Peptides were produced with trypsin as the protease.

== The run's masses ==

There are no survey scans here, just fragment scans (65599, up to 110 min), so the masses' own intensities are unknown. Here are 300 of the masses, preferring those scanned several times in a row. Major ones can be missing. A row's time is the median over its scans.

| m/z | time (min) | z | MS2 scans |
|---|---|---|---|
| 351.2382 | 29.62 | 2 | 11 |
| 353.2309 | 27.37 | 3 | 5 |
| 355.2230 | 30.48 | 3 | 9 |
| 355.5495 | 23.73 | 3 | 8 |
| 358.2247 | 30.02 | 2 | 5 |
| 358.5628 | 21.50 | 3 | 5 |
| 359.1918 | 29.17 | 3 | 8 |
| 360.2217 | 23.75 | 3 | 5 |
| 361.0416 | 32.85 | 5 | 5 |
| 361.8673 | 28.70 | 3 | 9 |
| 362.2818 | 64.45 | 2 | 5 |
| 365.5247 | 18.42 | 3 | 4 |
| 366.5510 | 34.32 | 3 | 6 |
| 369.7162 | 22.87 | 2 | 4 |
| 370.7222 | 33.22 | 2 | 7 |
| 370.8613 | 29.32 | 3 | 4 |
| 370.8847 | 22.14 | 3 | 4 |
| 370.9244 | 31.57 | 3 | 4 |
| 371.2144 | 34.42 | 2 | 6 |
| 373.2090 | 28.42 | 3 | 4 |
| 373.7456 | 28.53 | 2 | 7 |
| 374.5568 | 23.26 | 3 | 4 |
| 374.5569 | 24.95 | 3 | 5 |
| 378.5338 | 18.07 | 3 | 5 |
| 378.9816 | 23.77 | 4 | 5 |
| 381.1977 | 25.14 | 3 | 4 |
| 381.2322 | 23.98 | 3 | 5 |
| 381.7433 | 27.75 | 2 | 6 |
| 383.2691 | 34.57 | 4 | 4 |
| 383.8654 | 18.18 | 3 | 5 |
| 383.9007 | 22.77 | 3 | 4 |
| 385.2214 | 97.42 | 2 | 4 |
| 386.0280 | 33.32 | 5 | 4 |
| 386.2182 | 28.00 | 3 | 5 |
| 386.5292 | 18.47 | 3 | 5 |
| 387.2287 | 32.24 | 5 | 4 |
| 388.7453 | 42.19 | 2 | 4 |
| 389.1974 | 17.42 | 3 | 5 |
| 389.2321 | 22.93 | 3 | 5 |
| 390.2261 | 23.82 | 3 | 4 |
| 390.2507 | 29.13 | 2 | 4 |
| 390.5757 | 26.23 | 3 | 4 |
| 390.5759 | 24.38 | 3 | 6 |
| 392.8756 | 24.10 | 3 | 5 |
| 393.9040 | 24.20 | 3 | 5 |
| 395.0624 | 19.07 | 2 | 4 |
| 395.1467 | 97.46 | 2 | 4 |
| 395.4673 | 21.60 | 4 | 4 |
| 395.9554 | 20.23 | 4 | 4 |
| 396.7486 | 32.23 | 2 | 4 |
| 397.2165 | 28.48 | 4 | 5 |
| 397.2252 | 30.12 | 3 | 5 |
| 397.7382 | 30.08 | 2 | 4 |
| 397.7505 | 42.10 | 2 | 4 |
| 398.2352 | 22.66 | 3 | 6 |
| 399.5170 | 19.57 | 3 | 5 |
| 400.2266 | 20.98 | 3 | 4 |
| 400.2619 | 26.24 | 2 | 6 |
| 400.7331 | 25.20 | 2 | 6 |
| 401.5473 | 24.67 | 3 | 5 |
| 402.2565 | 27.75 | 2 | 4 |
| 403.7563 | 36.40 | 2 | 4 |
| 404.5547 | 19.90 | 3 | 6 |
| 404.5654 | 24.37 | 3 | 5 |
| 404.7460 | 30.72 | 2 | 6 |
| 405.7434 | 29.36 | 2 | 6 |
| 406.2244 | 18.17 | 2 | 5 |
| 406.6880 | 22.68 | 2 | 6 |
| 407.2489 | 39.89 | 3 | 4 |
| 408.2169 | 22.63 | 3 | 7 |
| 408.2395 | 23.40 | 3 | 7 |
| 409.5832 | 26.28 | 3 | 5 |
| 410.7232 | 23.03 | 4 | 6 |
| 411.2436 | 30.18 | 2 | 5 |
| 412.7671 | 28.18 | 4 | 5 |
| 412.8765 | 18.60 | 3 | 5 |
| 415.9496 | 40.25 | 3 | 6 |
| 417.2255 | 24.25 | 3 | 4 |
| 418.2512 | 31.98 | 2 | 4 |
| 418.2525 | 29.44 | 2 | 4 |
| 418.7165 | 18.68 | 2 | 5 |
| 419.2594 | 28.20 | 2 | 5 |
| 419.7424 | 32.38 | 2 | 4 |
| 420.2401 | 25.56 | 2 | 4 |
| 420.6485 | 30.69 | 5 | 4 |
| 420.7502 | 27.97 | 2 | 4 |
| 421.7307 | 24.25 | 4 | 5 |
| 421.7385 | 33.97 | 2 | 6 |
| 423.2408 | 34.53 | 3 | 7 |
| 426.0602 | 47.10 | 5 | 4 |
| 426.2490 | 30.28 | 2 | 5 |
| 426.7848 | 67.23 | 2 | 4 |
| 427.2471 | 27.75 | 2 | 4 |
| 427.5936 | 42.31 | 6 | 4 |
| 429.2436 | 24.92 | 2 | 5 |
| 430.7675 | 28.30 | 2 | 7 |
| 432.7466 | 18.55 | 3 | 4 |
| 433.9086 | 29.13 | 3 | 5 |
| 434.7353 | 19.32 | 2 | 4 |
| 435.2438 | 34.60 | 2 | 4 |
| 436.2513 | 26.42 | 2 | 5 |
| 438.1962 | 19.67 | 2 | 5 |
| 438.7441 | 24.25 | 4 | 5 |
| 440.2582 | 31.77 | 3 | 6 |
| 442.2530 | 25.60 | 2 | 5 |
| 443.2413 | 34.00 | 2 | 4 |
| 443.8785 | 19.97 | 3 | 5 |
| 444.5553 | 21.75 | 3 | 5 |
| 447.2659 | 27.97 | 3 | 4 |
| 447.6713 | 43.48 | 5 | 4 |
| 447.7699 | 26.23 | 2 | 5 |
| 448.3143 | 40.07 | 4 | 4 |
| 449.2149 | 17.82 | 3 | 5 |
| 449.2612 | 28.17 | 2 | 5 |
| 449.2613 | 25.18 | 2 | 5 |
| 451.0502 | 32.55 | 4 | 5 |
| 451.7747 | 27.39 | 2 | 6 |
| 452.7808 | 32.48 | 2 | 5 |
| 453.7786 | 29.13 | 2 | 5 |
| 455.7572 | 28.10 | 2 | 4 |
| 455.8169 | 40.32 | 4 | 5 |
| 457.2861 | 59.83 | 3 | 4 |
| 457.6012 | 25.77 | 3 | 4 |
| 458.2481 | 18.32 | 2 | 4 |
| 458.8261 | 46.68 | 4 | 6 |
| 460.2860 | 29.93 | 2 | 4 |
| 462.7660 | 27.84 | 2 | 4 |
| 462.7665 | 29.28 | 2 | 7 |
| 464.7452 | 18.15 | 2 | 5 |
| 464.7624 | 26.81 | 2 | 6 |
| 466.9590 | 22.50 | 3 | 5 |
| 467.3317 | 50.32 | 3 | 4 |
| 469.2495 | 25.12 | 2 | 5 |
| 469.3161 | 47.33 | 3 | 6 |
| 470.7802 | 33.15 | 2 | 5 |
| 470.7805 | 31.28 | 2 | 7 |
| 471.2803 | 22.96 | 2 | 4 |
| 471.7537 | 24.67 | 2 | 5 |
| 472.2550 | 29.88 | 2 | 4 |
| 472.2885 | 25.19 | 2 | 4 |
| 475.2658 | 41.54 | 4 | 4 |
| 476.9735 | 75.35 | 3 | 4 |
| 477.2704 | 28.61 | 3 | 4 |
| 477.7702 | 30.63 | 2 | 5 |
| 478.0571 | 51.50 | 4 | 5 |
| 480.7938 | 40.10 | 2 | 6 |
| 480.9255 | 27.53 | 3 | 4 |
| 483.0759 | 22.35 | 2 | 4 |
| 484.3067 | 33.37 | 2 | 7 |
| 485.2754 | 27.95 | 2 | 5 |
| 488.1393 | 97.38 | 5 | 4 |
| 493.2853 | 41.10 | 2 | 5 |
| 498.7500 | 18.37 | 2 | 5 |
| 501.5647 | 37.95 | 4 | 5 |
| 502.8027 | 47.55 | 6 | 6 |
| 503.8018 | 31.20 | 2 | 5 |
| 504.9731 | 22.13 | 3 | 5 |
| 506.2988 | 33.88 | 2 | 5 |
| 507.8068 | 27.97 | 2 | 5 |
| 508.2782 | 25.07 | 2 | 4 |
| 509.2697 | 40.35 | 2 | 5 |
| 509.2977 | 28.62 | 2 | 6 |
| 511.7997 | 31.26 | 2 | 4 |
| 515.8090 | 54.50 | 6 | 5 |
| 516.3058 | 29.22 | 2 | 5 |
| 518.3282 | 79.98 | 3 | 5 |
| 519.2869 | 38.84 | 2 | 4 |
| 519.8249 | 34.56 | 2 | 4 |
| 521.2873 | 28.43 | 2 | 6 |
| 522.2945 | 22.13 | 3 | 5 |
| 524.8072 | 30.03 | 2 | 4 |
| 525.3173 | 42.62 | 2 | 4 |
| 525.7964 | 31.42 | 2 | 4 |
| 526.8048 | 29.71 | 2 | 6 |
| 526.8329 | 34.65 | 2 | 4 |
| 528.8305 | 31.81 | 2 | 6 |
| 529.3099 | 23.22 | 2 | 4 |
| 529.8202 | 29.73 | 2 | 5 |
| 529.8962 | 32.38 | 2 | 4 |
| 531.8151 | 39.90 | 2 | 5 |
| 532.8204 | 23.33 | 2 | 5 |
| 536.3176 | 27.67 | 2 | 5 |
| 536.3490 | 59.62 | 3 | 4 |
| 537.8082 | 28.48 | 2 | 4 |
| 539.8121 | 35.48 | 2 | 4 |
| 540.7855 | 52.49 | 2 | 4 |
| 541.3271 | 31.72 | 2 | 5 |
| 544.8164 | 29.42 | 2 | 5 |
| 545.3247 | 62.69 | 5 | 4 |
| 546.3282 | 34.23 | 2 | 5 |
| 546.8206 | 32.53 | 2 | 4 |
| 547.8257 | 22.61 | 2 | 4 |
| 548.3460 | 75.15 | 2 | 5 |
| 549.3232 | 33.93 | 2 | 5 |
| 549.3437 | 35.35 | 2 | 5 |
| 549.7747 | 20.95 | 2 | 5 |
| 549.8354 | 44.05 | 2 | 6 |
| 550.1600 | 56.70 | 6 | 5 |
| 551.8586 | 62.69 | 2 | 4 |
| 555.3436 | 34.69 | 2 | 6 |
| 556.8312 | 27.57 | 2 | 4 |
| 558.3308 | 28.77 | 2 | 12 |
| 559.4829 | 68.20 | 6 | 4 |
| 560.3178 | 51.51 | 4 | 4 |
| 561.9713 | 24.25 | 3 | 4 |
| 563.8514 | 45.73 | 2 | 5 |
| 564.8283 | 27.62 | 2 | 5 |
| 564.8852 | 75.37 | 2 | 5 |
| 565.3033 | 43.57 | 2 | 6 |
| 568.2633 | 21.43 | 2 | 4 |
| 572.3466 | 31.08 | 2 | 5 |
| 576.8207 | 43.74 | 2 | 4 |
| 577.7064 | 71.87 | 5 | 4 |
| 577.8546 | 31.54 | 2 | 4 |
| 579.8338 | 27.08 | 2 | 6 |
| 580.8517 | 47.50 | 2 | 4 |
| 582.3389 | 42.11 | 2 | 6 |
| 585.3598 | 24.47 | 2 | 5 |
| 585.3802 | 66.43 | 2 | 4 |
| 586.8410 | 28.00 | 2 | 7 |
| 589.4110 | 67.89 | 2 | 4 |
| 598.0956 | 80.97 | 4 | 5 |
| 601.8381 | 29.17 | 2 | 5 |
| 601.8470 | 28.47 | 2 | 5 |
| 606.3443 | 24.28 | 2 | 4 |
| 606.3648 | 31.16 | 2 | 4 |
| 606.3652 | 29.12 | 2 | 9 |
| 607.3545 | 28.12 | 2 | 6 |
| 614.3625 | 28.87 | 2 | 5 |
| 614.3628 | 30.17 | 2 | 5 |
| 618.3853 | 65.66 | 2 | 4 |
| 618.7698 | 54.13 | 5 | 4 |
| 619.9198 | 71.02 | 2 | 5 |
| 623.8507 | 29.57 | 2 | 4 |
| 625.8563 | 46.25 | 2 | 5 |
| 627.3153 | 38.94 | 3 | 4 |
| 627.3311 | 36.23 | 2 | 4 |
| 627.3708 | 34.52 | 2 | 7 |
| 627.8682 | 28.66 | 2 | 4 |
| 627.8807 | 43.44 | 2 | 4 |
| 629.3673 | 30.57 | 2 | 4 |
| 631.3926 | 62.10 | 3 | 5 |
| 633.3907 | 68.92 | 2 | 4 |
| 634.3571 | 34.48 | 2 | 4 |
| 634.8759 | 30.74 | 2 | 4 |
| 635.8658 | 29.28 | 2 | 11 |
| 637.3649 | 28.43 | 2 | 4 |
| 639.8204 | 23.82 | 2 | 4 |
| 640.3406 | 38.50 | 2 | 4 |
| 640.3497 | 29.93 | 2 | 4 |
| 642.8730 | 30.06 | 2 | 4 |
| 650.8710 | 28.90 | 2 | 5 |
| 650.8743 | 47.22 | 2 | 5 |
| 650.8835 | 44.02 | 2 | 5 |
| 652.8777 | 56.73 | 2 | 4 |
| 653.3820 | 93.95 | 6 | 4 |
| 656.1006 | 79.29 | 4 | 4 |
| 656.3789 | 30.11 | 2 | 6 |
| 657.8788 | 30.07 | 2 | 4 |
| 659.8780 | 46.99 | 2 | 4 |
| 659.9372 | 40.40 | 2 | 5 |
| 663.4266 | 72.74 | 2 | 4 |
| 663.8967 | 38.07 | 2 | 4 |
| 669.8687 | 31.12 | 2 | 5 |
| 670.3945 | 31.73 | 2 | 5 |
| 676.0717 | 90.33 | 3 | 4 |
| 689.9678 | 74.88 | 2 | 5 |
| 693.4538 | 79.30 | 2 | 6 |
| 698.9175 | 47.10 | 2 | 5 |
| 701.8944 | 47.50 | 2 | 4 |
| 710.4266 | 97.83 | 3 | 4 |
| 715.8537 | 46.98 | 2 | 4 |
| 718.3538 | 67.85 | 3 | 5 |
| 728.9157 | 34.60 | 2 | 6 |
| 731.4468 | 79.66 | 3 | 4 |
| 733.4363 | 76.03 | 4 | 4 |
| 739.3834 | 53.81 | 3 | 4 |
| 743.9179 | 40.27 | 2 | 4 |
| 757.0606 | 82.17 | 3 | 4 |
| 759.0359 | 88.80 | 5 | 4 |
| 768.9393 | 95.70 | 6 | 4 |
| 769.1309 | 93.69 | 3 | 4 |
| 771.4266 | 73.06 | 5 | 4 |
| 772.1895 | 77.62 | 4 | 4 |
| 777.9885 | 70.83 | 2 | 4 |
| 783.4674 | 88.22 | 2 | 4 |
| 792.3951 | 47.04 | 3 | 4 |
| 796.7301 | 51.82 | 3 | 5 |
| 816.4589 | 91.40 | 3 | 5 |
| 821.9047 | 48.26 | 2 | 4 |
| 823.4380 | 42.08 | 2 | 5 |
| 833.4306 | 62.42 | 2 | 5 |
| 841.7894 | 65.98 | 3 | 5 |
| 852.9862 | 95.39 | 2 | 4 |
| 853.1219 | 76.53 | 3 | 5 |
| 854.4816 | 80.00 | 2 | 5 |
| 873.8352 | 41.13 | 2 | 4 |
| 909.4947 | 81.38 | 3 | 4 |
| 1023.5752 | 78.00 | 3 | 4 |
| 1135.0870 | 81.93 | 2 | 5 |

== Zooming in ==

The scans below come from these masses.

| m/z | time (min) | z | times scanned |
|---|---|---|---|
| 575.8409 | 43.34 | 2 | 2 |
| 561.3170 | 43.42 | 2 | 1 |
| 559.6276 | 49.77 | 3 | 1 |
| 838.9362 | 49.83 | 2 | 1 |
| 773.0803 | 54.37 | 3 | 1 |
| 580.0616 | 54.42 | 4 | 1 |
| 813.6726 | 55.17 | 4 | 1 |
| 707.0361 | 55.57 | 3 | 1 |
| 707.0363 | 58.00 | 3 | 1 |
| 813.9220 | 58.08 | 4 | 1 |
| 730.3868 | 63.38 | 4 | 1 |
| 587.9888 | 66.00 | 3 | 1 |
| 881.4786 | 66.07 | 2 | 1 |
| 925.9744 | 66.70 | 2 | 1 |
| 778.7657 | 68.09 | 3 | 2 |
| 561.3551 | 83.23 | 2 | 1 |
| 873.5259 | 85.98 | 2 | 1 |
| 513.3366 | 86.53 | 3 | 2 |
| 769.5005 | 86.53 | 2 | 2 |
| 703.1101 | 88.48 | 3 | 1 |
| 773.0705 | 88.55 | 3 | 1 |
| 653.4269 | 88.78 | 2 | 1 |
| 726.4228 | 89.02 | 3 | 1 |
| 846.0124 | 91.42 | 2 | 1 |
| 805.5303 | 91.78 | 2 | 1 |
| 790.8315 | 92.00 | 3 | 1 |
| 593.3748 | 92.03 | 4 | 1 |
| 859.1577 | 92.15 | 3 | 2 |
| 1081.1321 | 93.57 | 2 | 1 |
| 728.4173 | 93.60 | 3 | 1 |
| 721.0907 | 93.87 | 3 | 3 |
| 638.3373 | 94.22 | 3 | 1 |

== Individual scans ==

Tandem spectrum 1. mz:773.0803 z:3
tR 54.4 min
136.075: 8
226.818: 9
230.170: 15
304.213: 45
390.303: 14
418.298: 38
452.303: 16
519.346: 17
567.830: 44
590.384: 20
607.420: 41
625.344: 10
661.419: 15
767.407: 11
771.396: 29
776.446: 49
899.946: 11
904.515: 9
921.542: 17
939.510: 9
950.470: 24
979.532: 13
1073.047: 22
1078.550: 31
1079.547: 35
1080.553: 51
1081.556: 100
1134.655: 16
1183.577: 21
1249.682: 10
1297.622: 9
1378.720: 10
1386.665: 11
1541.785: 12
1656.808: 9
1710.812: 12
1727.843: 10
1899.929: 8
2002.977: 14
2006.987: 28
Peptide call: (+304.21)-LTAADYEDNVAQDK(+304.21)R (confident, 99%)
Assignments: Y immonium 136.075; y2²⁺ 304.213; a1 390.303; b1 418.298; b2 519.346; y7²⁺ 567.830; b3 590.384; y2 607.420; y8²⁺ 625.344; b4 661.419; p-NH3³⁺ 767.407; y10²⁺ 771.396; b5 776.446; y13²⁺ 899.946; y5-NH3 904.515; y5 921.542; b6 939.510; y14²⁺ 950.470; y7 1134.655; b8 1183.577; y8 1249.682; b9 1297.622; y9 1378.720; y10 1541.785; y11 1656.808; b13 1710.812; y12 1727.843; y14 1899.929

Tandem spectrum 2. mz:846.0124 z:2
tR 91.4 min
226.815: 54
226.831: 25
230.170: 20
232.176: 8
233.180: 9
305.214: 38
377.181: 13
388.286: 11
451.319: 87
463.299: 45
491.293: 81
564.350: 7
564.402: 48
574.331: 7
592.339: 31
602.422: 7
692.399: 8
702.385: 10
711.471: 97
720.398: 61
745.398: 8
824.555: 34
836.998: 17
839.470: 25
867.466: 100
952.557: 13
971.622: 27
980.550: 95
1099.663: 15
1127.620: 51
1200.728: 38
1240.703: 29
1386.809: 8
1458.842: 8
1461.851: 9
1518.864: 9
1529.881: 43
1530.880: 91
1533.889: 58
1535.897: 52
Peptide call: (+304.21)-WTQFIFLK(+304.21) (confident, 99%)
Assignments: intact tag 305.214; int TQF 377.181; y1 451.319; a1 463.299; b1 491.293; a2 564.350; y2 564.402; b2-H2O 574.331; b2 592.339; a3 692.399; b3-H2O 702.385; y3 711.471; b3 720.398; y4 824.555; p-H2O²⁺ 836.998; a4 839.470; b4 867.466; a5 952.557; y5 971.622; b5 980.550; b6 1127.620; y7 1200.728; b7 1240.703

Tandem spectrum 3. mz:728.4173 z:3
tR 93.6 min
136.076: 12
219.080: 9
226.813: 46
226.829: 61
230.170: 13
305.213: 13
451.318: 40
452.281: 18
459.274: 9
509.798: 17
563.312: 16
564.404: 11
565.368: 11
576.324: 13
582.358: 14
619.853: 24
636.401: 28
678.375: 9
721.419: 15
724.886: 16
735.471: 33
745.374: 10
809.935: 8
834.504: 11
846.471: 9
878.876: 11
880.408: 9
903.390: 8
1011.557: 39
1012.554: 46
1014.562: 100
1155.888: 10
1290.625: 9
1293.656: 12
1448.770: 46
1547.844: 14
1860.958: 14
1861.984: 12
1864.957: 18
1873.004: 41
Peptide call: (+304.21)-FLAVPAEALVYTMK(+304.21) with a sodium ion in place of a proton (+21.982 Da) (unlocalised) (fairly confident, 90%)
Assignments: Y immonium 136.076; intact tag 305.213; y1 451.318; b1 452.281; b2 565.368; y2 582.358; b3 636.401; y10²⁺ 724.886; b4 735.471; y12²⁺ 809.935; y4 846.471; y10 1448.770; y11 1547.844

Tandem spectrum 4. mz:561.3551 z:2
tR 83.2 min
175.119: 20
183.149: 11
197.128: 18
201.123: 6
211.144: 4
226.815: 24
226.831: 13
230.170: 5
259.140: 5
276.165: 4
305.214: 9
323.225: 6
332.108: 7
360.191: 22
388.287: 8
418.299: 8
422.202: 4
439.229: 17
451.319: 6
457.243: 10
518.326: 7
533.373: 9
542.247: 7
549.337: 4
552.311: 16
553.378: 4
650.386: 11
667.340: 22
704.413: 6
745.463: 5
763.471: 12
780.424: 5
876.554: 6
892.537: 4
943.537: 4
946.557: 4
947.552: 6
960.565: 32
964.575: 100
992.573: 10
Peptide call: (+304.21)-LMTLLAR (leaning, 80%)
Assignments: y1 175.119; intact tag 305.214; b1 418.299; b2 549.337; b3 650.386; y6 704.413; b4-H2O 745.463; b4 763.471; b5 876.554

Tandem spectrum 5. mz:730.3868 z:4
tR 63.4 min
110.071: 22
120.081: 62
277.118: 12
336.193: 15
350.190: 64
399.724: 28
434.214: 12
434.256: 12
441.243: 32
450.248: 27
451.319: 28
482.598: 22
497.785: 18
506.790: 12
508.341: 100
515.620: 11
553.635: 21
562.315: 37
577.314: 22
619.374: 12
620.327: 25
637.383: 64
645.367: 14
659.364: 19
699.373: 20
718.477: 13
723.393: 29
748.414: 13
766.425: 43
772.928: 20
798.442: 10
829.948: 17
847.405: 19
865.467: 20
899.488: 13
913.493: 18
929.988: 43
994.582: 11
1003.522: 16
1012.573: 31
Peptide call: (+304.21)-EQHVTIPAHQVNAEFFEEGK(+304.21) (confident, 99%)
Assignments: H immonium 110.071; F immonium 120.081; int EF 277.118; b3²⁺ 350.190; b4²⁺ 399.724; int PAHQ 434.214; b1 434.256; b5-H2O²⁺ 441.243; b5²⁺ 450.248; y1 451.319; b10³⁺ 482.598; b6-H2O²⁺ 497.785; b6²⁺ 506.790; y2 508.341; b11³⁺ 515.620; b12³⁺ 553.635; b2 562.315; b13³⁺ 577.314; y3-H2O 619.374; b14³⁺ 620.327; y3 637.383; b9²⁺ 659.364; b3 699.373; b10²⁺ 723.393; y4-H2O 748.414; y4 766.425; b11²⁺ 772.928; b4 798.442; b12²⁺ 829.948; b13²⁺ 865.467; b5 899.488; y5 913.493; b14²⁺ 929.988; b15²⁺ 1003.522; b6 1012.573

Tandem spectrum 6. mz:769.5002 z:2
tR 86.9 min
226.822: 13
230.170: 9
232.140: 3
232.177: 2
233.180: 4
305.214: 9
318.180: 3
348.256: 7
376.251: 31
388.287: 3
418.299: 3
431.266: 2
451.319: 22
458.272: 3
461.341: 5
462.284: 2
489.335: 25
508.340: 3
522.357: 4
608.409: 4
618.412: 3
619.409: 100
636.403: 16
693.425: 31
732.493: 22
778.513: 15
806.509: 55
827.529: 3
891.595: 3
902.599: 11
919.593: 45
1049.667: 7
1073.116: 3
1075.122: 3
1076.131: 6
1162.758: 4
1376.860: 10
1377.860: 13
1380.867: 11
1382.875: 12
Peptide call: (+304.21)-ALFGIIPAK(+304.21) (confident, 99%)
Assignments: intact tag 305.214; int LFG 318.180; a1 348.256; b1 376.251; int LFGI 431.266; y1 451.319; a2 461.341; b2 489.335; y2 522.357; a3 608.409; y3 619.409; b3 636.403; b4 693.425; y4 732.493; a5 778.513; b5 806.509; a6 891.595; y6 902.599; b6 919.593; y7 1049.667; y8 1162.758

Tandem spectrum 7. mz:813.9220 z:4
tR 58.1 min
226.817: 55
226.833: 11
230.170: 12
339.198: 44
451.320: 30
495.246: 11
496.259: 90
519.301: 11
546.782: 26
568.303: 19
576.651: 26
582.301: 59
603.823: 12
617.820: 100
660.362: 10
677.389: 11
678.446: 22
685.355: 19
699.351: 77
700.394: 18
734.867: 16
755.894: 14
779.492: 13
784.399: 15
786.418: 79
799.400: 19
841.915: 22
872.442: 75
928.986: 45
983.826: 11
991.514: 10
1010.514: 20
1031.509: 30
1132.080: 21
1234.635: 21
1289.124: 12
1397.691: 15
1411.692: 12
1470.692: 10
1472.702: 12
Peptide call: (+304.21)-RTDAQN(+0.98)TAAYIGNGDRAETYTGGLK(+304.21) (leaning, 80%) / (+304.21)-RTDAQ(+0.98)NTAAYIGNGDRAETYTGGLK(+304.21) (doubtful, 15%)
Too few site-determining ions to place the modification firmly.
Assignments for the first candidate: b3²⁺ 339.198; y1 451.320; b6²⁺ 496.259; b7²⁺ 546.782; b8²⁺ 582.301; b9²⁺ 617.820; b3-NH3 660.362; b3 677.389; y4 678.446; b10²⁺ 699.351; y10²⁺ 700.394; b11²⁺ 755.894; y5 779.492; b12²⁺ 784.399; y12²⁺ 786.418; b6 991.514; b9 1234.635; b10 1397.691

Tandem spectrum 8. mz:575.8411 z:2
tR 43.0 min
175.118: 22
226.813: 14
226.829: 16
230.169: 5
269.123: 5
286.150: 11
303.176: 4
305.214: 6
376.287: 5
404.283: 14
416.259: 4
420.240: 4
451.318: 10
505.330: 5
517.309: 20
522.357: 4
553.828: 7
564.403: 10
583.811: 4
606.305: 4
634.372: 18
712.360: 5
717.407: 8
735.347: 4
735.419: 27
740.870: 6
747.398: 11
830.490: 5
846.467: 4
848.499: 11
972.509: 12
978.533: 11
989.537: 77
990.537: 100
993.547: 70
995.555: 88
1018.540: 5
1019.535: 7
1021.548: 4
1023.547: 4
Peptide call: (+304.21)-VTETLQR (confident, 99%)
Assignments: y1 175.118; y2-NH3 286.150; y2 303.176; intact tag 305.214; a1 376.287; b1 404.283; y3 416.259; b2 505.330; y4 517.309; b3 634.372; b4-H2O 717.407; b4 735.419; y6 747.398; b5-H2O 830.490; b5 848.499

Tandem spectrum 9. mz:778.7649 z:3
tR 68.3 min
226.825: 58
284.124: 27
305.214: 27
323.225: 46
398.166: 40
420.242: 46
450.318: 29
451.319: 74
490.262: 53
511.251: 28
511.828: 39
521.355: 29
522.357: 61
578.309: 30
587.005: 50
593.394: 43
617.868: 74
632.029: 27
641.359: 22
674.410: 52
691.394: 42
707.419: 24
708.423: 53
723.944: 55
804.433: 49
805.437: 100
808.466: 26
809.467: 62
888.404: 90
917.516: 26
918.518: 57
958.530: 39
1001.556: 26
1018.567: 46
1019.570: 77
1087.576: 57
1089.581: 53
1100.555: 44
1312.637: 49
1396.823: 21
Peptide call: (+304.21)-DGK(+304.21)LPDLVPGEDVTDR (fairly confident, 90%)
Assignments: int PGE 284.124; intact tag 305.214; b1 420.242; y4 490.262; b4²⁺ 511.828; b6²⁺ 617.868; b7²⁺ 674.410; b8²⁺ 723.944; y8 888.404; y10 1100.555; y12 1312.637

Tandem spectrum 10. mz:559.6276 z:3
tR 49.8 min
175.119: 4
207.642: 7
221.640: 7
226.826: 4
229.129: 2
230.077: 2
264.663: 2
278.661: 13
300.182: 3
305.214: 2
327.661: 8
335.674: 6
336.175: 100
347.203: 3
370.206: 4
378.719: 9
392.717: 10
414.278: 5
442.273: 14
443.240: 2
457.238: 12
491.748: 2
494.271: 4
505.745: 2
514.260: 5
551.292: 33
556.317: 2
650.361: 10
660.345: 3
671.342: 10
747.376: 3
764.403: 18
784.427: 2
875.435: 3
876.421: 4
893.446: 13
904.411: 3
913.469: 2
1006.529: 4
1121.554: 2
Peptide call: (+304.21)-HNDLENVGFTAR (confident, 99%)
Assignments: y1 175.119; b1²⁺ 221.640; y2-NH3 229.129; int ND 230.077; b2²⁺ 278.661; intact tag 305.214; b3-NH3²⁺ 327.661; b3²⁺ 336.175; y3 347.203; b4²⁺ 392.717; a1 414.278; b1 442.273; b5²⁺ 457.238; y4 494.271; b6-NH3²⁺ 505.745; b6²⁺ 514.260; y5 551.292; b2 556.317; y6 650.361; b3 671.342; y7-NH3 747.376; y7 764.403; b4 784.427; y8-H2O 875.435; y8-NH3 876.421; y8 893.446; b5 913.469; y9 1006.529; y10 1121.554

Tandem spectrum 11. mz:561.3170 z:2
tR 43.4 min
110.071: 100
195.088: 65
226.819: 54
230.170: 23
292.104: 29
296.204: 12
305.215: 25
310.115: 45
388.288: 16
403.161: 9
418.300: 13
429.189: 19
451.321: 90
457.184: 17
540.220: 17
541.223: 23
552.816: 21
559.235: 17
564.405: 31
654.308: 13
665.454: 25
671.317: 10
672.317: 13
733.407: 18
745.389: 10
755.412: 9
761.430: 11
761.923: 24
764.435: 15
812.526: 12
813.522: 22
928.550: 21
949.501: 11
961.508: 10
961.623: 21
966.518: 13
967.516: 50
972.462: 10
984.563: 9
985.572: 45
Peptide call: HGDFTIK(+304.21) (confident, 99%)
Assignments: H immonium 110.071; b2 195.088; b3-H2O 292.104; intact tag 305.215; b3 310.115; a4 429.189; y1 451.321; b4 457.184; b5-H2O 540.220; y2 564.405; y3 665.454; b6 671.317; y4 812.526; y6 984.563

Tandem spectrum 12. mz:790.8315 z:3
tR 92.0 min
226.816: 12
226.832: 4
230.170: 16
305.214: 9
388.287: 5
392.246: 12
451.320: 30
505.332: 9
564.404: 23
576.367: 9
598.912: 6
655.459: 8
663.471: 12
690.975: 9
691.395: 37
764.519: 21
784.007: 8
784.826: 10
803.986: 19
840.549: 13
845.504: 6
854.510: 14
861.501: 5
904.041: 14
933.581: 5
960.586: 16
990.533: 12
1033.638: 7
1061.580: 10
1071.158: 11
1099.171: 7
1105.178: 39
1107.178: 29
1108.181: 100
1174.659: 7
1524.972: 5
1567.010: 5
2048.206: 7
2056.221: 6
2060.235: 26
Peptide call: (+304.21)-SLADIGEALK(+304.21)TVLK(+304.21) (confident, 99%)
Assignments: intact tag 305.214; b1 392.246; y1 451.320; b2 505.332; y2 564.404; b3 576.367; y5²⁺ 598.912; y6²⁺ 655.459; y3 663.471; y7²⁺ 690.975; b4 691.395; y4 764.519; y9²⁺ 784.007; p-H2O³⁺ 784.826; b10²⁺ 803.986; y10²⁺ 840.549; b11-H2O²⁺ 845.504; b11²⁺ 854.510; b6 861.501; b12²⁺ 904.041; y12²⁺ 933.581; b13²⁺ 960.586; b7 990.533; b8 1061.580; b9 1174.659; y9 1567.010

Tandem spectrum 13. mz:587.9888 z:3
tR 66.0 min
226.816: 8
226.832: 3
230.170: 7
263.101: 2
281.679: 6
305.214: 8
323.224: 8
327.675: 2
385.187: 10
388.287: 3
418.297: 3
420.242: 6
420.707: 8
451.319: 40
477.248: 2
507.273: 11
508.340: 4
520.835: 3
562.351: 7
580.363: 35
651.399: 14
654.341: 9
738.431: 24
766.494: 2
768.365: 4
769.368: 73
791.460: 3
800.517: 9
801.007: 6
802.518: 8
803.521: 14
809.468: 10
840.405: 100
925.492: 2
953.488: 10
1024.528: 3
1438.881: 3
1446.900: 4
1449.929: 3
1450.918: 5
Peptide call: (+304.21)-DSFDALASAEK(+304.21) (confident, 99%)
Assignments: int FD 263.101; y2-H2O²⁺ 281.679; intact tag 305.214; b1 420.242; y1 451.319; b2 507.273; y2-H2O 562.351; y2 580.363; y3 651.399; b3 654.341; y4 738.431; b4 769.368; y5-H2O 791.460; y5 809.468; b5 840.405; a6 925.492; b6 953.488; b7 1024.528

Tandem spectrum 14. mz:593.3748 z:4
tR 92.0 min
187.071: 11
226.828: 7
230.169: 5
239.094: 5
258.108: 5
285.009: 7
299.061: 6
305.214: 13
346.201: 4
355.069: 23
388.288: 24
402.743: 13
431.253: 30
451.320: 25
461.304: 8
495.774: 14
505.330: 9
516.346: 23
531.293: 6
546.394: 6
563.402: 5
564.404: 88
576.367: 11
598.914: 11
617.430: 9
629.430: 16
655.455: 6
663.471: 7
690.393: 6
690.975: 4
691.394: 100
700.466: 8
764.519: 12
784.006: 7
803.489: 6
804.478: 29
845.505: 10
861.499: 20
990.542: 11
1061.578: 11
The same neutral mass as scan 12, at another charge and at about the same time. Shared peaks include scan 12's y1, y2, y3, y4, y5²⁺, y6²⁺, y7²⁺ and y9²⁺.
Peptide call: (+304.21)-SLADIGEALK(+304.21)TVLK(+304.21) (confident, 99%)
Assignments: int AD 187.071; int GEA 258.108; intact tag 305.214; y1 451.320; b2 505.330; y2-H2O 546.394; y2 564.404; b3 576.367; y5²⁺ 598.914; int ALK(+304.21) 617.430; y6²⁺ 655.455; y3 663.471; y7²⁺ 690.975; b4 691.394; y4 764.519; y9²⁺ 784.006; b5 804.478; b11-H2O²⁺ 845.505; b6 861.499; b7 990.542; b8 1061.578

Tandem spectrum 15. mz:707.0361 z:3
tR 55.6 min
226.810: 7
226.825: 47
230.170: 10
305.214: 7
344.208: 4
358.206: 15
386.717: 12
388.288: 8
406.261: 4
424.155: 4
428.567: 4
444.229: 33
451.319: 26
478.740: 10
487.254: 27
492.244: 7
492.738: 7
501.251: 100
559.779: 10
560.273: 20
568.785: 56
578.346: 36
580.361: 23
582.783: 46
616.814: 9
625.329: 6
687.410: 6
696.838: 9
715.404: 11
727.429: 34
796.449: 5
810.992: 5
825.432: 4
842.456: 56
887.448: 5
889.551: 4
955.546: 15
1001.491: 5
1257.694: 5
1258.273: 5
Peptide call: (+304.21)-TTAHGDNYIN(+0.98)FEK(+304.21) (confident, 99%)
Assignments: intact tag 305.214; b4²⁺ 358.206; b5²⁺ 386.717; b1 406.261; int HGDN 424.155; b6²⁺ 444.229; y1 451.319; b7-H2O²⁺ 492.244; b7-NH3²⁺ 492.738; b7²⁺ 501.251; b3 578.346; y2 580.361; b8²⁺ 582.783; a4 687.410; b10²⁺ 696.838; b4 715.404; y3 727.429; y4-NH3 825.432; y4 842.456; b6 887.448; y5 955.546; b7 1001.491

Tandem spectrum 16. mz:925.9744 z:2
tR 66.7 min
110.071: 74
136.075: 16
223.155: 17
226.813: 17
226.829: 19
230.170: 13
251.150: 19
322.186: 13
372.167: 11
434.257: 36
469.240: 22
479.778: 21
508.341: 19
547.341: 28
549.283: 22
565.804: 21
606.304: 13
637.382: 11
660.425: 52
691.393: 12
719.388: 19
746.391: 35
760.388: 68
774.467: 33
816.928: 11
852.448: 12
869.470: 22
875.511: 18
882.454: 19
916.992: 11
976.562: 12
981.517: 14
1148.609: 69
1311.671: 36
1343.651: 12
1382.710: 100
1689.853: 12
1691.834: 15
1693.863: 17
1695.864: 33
Peptide call: (+304.21)-ELINTTGDYAHIAE (confident, 99%)
Assignments: H immonium 110.071; Y immonium 136.075; int HI-CO 223.155; int HI 251.150; int AHI 322.186; int YAH 372.167; b1 434.257; y4 469.240; b2 547.341; b3 660.425; b11²⁺ 760.388; b4 774.467; b12²⁺ 816.928; b13²⁺ 852.448; b5 875.511; b6 976.562; b8 1148.609; b9 1311.671; b10 1382.710
Further peaks fit a co-eluting peptide: (+304.21)-EDGIYVTMEGK(+304.21), charge 2, m/z 925.50; its peaks: y2 508.341; b2 549.283; b3 606.304; y3 637.382; b4 719.388; y5 869.470; b5 882.454; b6 981.517

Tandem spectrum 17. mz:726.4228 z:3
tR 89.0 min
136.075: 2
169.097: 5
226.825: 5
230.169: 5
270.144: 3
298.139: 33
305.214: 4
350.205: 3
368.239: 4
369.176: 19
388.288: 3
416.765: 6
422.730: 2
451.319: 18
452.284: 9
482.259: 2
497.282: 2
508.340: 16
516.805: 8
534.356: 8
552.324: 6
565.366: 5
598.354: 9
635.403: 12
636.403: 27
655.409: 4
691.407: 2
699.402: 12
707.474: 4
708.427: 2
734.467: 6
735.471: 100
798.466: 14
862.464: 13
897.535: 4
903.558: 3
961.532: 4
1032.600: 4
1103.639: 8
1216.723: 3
Relative to scan 3, this peptide measures about 5.98 Da lighter. Recurring here: that scan's b1, b2, b3, b4 and y1.
Peptide call: (+304.21)-FLAVPAEALVYTM(+15.99)K(+304.21) (confident, 99%)
Assignments: Y immonium 136.075; int PA 169.097; int PAE 298.139; intact tag 305.214; y3²⁺ 350.205; int PAEA 369.176; y4-H2O²⁺ 422.730; y1 451.319; b1 452.284; int PAEAL 482.259; y2-CH4SO 534.356; b2 565.366; y2 598.354; y3-CH4SO 635.403; b3 636.403; y3 699.402; a4 707.474; b4 735.471; y4-CH4SO 798.466; y4 862.464; y5-CH4SO 897.535; b6 903.558; y5 961.532; b7 1032.600; b8 1103.639; b9 1216.723

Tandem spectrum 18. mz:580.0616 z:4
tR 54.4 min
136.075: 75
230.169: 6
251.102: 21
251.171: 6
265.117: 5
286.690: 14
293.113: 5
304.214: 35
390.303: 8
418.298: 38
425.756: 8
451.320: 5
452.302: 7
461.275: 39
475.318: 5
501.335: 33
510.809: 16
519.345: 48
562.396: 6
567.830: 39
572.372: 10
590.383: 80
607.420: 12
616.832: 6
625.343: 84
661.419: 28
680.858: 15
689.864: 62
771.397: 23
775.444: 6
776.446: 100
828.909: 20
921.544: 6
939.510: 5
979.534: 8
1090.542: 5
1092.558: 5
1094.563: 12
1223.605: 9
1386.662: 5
Same neutral mass as scan 1, in a different charge state and at about the same time. Recurring here: that scan's b5, b6, y2, y2²⁺, y5, y7²⁺, y8²⁺ and y10²⁺.
Peptide call: (+304.21)-LTAADYEDNVAQDK(+304.21)R (confident, 99%)
Assignments: Y immonium 136.075; int YE-CO 265.117; int YE 293.113; y2²⁺ 304.214; a1 390.303; b1 418.298; y4²⁺ 425.756; y5²⁺ 461.275; b2-H2O 501.335; y6²⁺ 510.809; b2 519.345; y7²⁺ 567.830; b3-H2O 572.372; b3 590.383; y2 607.420; y8-NH3²⁺ 616.832; y8²⁺ 625.343; b4 661.419; y9-H2O²⁺ 680.858; y9²⁺ 689.864; y10²⁺ 771.397; b5 776.446; y11²⁺ 828.909; y5 921.544; b6 939.510

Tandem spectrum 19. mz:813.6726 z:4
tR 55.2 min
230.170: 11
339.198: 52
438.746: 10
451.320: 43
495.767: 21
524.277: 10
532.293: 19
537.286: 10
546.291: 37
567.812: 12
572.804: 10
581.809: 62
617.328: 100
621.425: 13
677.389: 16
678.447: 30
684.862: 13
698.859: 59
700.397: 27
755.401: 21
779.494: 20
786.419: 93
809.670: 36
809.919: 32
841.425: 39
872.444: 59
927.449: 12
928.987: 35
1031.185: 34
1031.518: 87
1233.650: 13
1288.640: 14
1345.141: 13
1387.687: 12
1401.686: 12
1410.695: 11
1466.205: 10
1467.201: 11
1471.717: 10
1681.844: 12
Peptide call: (+304.21)-RTDAQNTAAYIGNGDRAETYTGGLK(+304.21) (fairly confident, 90%)
Assignments: b3²⁺ 339.198; b5²⁺ 438.746; y1 451.320; b6²⁺ 495.767; b7-H2O²⁺ 537.286; b7²⁺ 546.291; b8-H2O²⁺ 572.804; b8²⁺ 581.809; b9²⁺ 617.328; y3 621.425; b3 677.389; y4 678.447; b10²⁺ 698.859; y10²⁺ 700.397; b11²⁺ 755.401; y5 779.494; y12²⁺ 786.419; b17-H2O²⁺ 1031.518; b9 1233.650; y24-NH3²⁺ 1387.687

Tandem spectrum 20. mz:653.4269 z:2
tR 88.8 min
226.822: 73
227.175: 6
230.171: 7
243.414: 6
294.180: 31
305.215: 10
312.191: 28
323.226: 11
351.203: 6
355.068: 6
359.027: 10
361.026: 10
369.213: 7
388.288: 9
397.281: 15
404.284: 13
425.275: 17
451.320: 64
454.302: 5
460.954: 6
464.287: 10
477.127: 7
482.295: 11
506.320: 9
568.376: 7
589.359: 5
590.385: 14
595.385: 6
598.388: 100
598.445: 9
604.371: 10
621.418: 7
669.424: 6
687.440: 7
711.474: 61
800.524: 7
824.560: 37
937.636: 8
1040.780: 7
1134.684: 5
Peptide call: GIPTLLLFK(+304.21) (confident, 99%)
Assignments: int LL 227.175; int IPT-H2O 294.180; intact tag 305.215; int IPT 312.191; b4-H2O 351.203; b4 369.213; int IPTL 425.275; y1 451.320; a5 454.302; b5-H2O 464.287; b5 482.295; y7²⁺ 568.376; b6 595.385; y2 598.388; y3 711.474; y4 824.560; y5 937.636

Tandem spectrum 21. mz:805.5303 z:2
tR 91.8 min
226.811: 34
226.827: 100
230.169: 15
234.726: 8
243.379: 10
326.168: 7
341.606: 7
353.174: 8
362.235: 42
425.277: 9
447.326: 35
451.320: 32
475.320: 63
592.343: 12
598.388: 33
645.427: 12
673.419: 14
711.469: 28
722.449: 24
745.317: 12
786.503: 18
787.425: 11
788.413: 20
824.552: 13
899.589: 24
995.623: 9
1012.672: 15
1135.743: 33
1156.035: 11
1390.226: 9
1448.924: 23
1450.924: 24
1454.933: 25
Relative to scan 20, this peptide measures about 304.21 Da heavier. Recurring here: scan 20's y1, y2, y3 and y4. Shifted by that mass: scan 20's b4 to 673.419, b5 to 786.503, b6 to 899.589.
Peptide call: (+304.21)-GIPTLLLFK(+304.21) (confident, 99%)
Assignments: b1 362.235; int IPTL 425.277; a2 447.326; y1 451.320; b2 475.320; y2 598.388; a4 645.427; b4 673.419; y3 711.469; b5 786.503; y4 824.552; b6 899.589; b7 1012.672; y7 1135.743

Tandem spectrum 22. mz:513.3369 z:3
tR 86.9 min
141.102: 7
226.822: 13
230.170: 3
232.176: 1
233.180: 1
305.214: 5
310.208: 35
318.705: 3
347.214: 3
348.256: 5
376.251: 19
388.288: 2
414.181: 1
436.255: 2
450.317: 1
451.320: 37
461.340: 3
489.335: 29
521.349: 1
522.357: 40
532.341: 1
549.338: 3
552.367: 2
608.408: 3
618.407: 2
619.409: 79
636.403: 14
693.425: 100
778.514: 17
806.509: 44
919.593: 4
The same neutral mass as scan 6, in a different charge state and at about the same time. Recurring here: scan 6's b2, b3, b4, b5, b6, y1, y2 and y3.
Peptide call: (+304.21)-ALFGIIPAK(+304.21) (confident, 99%)
Assignments: intact tag 305.214; y3²⁺ 310.208; a1 348.256; b1 376.251; y1 451.320; a2 461.340; b2 489.335; y2 522.357; a3 608.408; y3 619.409; b3 636.403; b4 693.425; a5 778.514; b5 806.509; b6 919.593

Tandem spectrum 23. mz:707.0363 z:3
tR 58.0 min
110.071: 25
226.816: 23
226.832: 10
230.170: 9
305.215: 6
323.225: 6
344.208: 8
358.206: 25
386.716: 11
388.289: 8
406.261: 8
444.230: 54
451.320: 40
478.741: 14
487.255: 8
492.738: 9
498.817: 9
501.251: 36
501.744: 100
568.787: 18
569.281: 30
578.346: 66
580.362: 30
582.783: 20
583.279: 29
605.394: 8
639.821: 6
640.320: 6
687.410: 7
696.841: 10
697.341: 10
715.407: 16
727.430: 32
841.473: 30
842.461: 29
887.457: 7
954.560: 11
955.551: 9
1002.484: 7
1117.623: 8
Same precursor as scan 15, but 2 min later. A modification may sit on another residue here, which would move the fragments between the two sites. Recurring here: scan 15's b4²⁺, b5²⁺, b6, b6²⁺, b10²⁺, y1, y2 and y3.
Peptide call: (+304.21)-TTAHGDN(+0.98)YINFEK(+304.21) (confident, 99%)
Assignments: H immonium 110.071; intact tag 305.215; b4²⁺ 358.206; b5²⁺ 386.716; b1 406.261; b6²⁺ 444.230; y1 451.320; b7-H2O²⁺ 492.738; b7²⁺ 501.744; b3 578.346; y2 580.362; b8²⁺ 583.279; b9²⁺ 639.821; b9²⁺+i 640.320; a4 687.410; b10²⁺ 696.841; b10²⁺+i 697.341; b4 715.407; y3 727.430; y4 841.473; b6 887.457; y5 954.560; b7 1002.484; y6 1117.623

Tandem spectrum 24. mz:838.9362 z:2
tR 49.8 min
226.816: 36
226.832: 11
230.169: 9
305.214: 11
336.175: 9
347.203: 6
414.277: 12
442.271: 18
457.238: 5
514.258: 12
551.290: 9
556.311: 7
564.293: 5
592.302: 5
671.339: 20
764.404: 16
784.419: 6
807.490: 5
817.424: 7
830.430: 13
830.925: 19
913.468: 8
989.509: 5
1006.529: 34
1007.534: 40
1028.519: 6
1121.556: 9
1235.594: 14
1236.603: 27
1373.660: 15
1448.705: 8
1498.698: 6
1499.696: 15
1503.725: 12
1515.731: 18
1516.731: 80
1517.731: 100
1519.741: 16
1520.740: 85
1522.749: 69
The same neutral mass as scan 10, at another charge and at about the same time. The peaks in common include scan 10's b4, b5, b6²⁺, y3, y5, y7, y9 and y10.
Peptide call: (+304.21)-HNDLENVGFTAR (confident, 99%)
Assignments: intact tag 305.214; y3 347.203; a1 414.277; b1 442.271; b6²⁺ 514.258; y5 551.290; b2 556.311; b8²⁺ 592.302; b3 671.339; y7 764.404; b4 784.419; p-NH3²⁺ 830.430; p-NH3²⁺+i 830.925; b5 913.468; y9-NH3 989.509; y9 1006.529; y9+i 1007.534; y10 1121.556; y11 1235.594

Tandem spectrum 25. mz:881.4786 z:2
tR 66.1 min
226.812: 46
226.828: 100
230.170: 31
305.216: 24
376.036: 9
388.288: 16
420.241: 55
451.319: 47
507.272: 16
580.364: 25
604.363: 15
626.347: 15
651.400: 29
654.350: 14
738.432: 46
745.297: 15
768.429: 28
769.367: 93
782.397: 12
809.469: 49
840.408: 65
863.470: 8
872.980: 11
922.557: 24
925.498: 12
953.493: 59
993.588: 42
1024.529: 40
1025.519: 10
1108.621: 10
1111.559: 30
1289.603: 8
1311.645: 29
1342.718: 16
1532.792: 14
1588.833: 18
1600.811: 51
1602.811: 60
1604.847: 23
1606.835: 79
The same neutral mass as scan 13, at another charge and at about the same time. Shared peaks include scan 13's b5, b6, b7, y1, y2, y3, y4 and y5.
Peptide call: (+304.21)-DSFDALASAEK(+304.21) (confident, 99%)
Assignments: intact tag 305.216; b1 420.241; y1 451.319; b2 507.272; y2 580.364; a3 626.347; y3 651.400; b3 654.350; y4 738.432; b4 769.367; y5 809.469; b5 840.408; p-NH3²⁺ 872.980; y6 922.557; a6 925.498; b6 953.493; y7 993.588; b7 1024.529; y8 1108.621; b8 1111.559; b10 1311.645; y10 1342.718

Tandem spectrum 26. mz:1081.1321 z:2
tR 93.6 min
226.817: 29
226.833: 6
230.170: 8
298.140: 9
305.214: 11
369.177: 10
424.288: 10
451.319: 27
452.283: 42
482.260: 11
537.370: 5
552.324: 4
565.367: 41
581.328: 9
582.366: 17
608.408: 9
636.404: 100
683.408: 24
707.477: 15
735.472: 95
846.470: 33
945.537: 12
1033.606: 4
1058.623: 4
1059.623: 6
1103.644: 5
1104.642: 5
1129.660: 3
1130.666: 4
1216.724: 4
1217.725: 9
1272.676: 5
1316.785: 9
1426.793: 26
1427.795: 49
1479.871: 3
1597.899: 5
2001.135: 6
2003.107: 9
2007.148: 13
Compared with scan 17, the neutral mass is about 16.00 Da lighter. Shared peaks include scan 17's b1, b2, b3, b4, b8, b9 and y1. Moved by the same mass: scan 17's y2 to 582.366, y3 to 683.408, y4 to 846.470, y5 to 945.537.
Peptide call: (+304.21)-FLAVPAEALVYTMK(+304.21) (confident, 99%)
Assignments: int PAE 298.140; intact tag 305.214; int PAEA 369.177; a1 424.288; y1 451.319; b1 452.283; int PAEAL 482.260; a2 537.370; b2 565.367; int PAEALV 581.328; y2 582.366; a3 608.408; b3 636.404; y3 683.408; a4 707.477; b4 735.472; y4 846.470; y5 945.537; y6 1058.623; b8 1103.644; b8+i 1104.642; y7 1129.660; y7+i 1130.666; b9 1216.724; y10 1426.793

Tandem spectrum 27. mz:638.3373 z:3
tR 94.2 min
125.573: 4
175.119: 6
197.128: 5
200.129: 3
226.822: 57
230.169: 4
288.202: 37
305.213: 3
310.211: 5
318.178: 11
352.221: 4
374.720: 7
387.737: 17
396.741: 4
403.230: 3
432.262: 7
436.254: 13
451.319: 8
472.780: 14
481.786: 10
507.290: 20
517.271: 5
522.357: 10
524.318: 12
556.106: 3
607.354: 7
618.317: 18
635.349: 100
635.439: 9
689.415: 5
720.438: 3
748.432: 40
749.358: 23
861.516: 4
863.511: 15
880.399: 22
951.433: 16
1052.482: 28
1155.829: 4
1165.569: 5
Peptide call: (+304.21)-MAQILTAMMTNDLR (confident, 99%)
Assignments: y1 175.119; y2 288.202; intact tag 305.213; y3 403.230; b1 436.254; b2 507.290; y4 517.271; a3 607.354; y5 618.317; b3 635.349; a4 720.438; b4 748.432; y6 749.358; b5 861.516; y7 880.399; y8 951.433; y9 1052.482; y10 1165.569

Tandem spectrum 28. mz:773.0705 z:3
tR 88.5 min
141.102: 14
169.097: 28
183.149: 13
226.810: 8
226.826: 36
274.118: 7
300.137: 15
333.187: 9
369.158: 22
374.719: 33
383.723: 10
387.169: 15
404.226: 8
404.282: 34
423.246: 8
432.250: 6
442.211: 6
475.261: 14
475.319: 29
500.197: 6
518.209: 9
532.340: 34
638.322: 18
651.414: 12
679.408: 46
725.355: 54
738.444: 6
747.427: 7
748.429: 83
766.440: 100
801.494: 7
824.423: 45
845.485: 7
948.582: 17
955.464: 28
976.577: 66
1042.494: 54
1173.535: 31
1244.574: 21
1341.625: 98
Peptide call: (+304.21)-VAGFSPIPAMSMVSYAAGTR (confident, 99%)
Assignments: int PA-CO 141.102; int PA 169.097; int PAM 300.137; y3 333.187; int PAMS 387.169; y4 404.226; b1 404.282; y5 475.261; b2 475.319; int PAMSM 518.209; b3 532.340; y6 638.322; a4 651.414; b4 679.408; y7 725.355; a5 738.444; b5-H2O 748.429; b5 766.440; y8 824.423; b6-H2O 845.485; a7 948.582; y9 955.464; b7 976.577; y10 1042.494; y11 1173.535; y12 1244.574; y13 1341.625

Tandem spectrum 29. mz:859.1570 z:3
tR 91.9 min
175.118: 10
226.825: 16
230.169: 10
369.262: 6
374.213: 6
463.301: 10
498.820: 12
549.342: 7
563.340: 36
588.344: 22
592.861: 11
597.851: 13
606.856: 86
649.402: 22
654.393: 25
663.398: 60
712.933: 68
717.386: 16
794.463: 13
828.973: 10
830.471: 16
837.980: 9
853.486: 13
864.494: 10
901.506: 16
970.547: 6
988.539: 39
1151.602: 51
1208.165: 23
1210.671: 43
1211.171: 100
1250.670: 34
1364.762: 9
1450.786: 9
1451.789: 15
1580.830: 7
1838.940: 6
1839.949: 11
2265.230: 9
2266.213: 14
Peptide call: (+304.21)-K(+304.21)STAESIVYSALETLAQR (confident, 99%)
Assignments: y1 175.118; b1²⁺ 369.262; y3 374.213; b3²⁺ 463.301; b4²⁺ 498.820; b5²⁺ 563.340; y5 588.344; b6-H2O²⁺ 597.851; b6²⁺ 606.856; b7-H2O²⁺ 654.393; b7²⁺ 663.398; b8²⁺ 712.933; y6 717.386; b9²⁺ 794.463; b10-H2O²⁺ 828.973; y7 830.471; b10²⁺ 837.980; p-NH3³⁺ 853.486; b11-H2O²⁺ 864.494; y8 901.506; y9 988.539; y10 1151.602; y11 1250.670; y13 1450.786; y13+i 1451.789; y17 1838.940; y17+i 1839.949

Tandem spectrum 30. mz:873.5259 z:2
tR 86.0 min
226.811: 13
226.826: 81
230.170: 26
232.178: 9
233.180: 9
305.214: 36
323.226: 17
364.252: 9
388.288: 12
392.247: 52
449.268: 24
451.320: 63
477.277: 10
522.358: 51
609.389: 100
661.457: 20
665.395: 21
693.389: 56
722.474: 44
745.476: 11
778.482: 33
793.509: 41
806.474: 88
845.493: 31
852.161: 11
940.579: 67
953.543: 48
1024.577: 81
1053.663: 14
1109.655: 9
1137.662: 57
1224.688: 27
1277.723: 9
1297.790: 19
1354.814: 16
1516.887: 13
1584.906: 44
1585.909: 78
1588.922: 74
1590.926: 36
Peptide call: (+304.21)-SGPFIFAISAK(+304.21) (confident, 99%)
Assignments: intact tag 305.214; a1 364.252; b1 392.247; b2 449.268; y1 451.320; y2 522.358; y3 609.389; a4 665.395; b4 693.389; y4 722.474; a5 778.482; y5 793.509; b5 806.474; y6 940.579; b6 953.543; b7 1024.577; y7 1053.663; b8 1137.662; b9 1224.688; b10-H2O 1277.723; y9 1297.790; y10 1354.814

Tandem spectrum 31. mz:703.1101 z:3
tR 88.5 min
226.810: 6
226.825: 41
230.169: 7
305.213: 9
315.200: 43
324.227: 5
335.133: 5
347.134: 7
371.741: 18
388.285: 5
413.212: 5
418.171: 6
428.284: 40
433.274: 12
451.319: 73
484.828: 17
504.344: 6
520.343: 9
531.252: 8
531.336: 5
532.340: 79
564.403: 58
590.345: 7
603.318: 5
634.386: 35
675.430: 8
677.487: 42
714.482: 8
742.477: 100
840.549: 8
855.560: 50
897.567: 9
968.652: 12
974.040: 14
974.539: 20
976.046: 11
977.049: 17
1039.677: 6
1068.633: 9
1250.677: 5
Peptide call: (+304.21)-GAVPIILAGNGYLLK(+304.21) (confident, 99%)
Assignments: intact tag 305.213; int PII 324.227; int NGY 335.133; b2 433.274; y1 451.319; a3 504.344; b3 532.340; y2 564.403; y3 677.487; a5 714.482; b5 742.477; y4 840.549; b6 855.560; y5 897.567; b7 968.652; b8 1039.677; y7 1068.633

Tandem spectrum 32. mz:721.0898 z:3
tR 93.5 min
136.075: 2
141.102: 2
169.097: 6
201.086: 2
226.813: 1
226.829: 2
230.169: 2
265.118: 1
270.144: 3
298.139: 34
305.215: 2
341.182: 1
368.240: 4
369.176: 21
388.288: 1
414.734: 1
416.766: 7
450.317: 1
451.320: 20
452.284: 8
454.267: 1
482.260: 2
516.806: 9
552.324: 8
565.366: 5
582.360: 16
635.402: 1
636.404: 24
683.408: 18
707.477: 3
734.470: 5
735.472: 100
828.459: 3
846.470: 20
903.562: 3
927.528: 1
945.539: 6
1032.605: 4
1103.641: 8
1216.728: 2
Same neutral mass as scan 26, in a different charge state and at about the same time. Recurring here: that scan's b4, b8, b9, y1, y2, y3, y4 and y5.
Peptide call: (+304.21)-FLAVPAEALVYTMK(+304.21) (confident, 99%)
Assignments: Y immonium 136.075; int PA-CO 141.102; int PA 169.097; int AE 201.086; int YT 265.118; int PAE 298.139; intact tag 305.215; int PAEA 369.176; y4-H2O²⁺ 414.734; y1 451.320; b1 452.284; int PAEAL 482.260; b2 565.366; y2 582.360; b3 636.404; y3 683.408; a4 707.477; b4 735.472; y4-H2O 828.459; y4 846.470; b6 903.562; y5-H2O 927.528; y5 945.539; b7 1032.605; b8 1103.641; b9 1216.728

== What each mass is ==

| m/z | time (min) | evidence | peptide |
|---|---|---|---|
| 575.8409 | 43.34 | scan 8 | (+304.21)-VTETLQR |
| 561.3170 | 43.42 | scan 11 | HGDFTIK(+304.21) |
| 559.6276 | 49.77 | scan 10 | (+304.21)-HNDLENVGFTAR |
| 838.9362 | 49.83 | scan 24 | (+304.21)-HNDLENVGFTAR |
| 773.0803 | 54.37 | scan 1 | (+304.21)-LTAADYEDNVAQDK(+304.21)R |
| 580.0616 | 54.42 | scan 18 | (+304.21)-LTAADYEDNVAQDK(+304.21)R |
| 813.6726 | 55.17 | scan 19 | (+304.21)-RTDAQNTAAYIGNGDRAETYTGGLK(+304.21) |
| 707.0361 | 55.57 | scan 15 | (+304.21)-TTAHGDNYIN(+0.98)FEK(+304.21) |
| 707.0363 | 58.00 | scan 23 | (+304.21)-TTAHGDN(+0.98)YINFEK(+304.21) |
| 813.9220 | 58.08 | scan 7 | (+304.21)-RTDAQN(+0.98)TAAYIGNGDRAETYTGGLK(+304.21) (site uncertain) |
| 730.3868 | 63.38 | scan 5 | (+304.21)-EQHVTIPAHQVNAEFFEEGK(+304.21) |
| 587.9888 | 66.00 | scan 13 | (+304.21)-DSFDALASAEK(+304.21) |
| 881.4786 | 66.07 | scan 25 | (+304.21)-DSFDALASAEK(+304.21) |
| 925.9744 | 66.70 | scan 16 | (+304.21)-ELINTTGDYAHIAE |
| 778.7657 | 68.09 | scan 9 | (+304.21)-DGK(+304.21)LPDLVPGEDVTDR |
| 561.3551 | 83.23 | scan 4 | (+304.21)-LMTLLAR (uncertain) |
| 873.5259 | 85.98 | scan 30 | (+304.21)-SGPFIFAISAK(+304.21) |
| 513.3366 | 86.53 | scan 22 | (+304.21)-ALFGIIPAK(+304.21) |
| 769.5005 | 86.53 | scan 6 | (+304.21)-ALFGIIPAK(+304.21) |
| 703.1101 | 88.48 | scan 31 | (+304.21)-GAVPIILAGNGYLLK(+304.21) |
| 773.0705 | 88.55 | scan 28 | (+304.21)-VAGFSPIPAMSMVSYAAGTR |
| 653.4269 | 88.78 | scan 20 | GIPTLLLFK(+304.21) |
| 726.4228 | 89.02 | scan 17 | (+304.21)-FLAVPAEALVYTM(+15.99)K(+304.21) |
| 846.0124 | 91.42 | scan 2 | (+304.21)-WTQFIFLK(+304.21) |
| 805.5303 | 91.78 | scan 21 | (+304.21)-GIPTLLLFK(+304.21) |
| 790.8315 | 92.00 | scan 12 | (+304.21)-SLADIGEALK(+304.21)TVLK(+304.21) |
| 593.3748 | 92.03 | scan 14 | (+304.21)-SLADIGEALK(+304.21)TVLK(+304.21) |
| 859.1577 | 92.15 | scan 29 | (+304.21)-K(+304.21)STAESIVYSALETLAQR |
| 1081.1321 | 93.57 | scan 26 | (+304.21)-FLAVPAEALVYTMK(+304.21) |
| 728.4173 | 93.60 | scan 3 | (+304.21)-FLAVPAEALVYTMK(+304.21), carrying a sodium ion in place of a proton (+21.982 Da) at an undetermined site |
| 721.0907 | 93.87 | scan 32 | (+304.21)-FLAVPAEALVYTMK(+304.21) |
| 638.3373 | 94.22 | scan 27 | (+304.21)-MAQILTAMMTNDLR |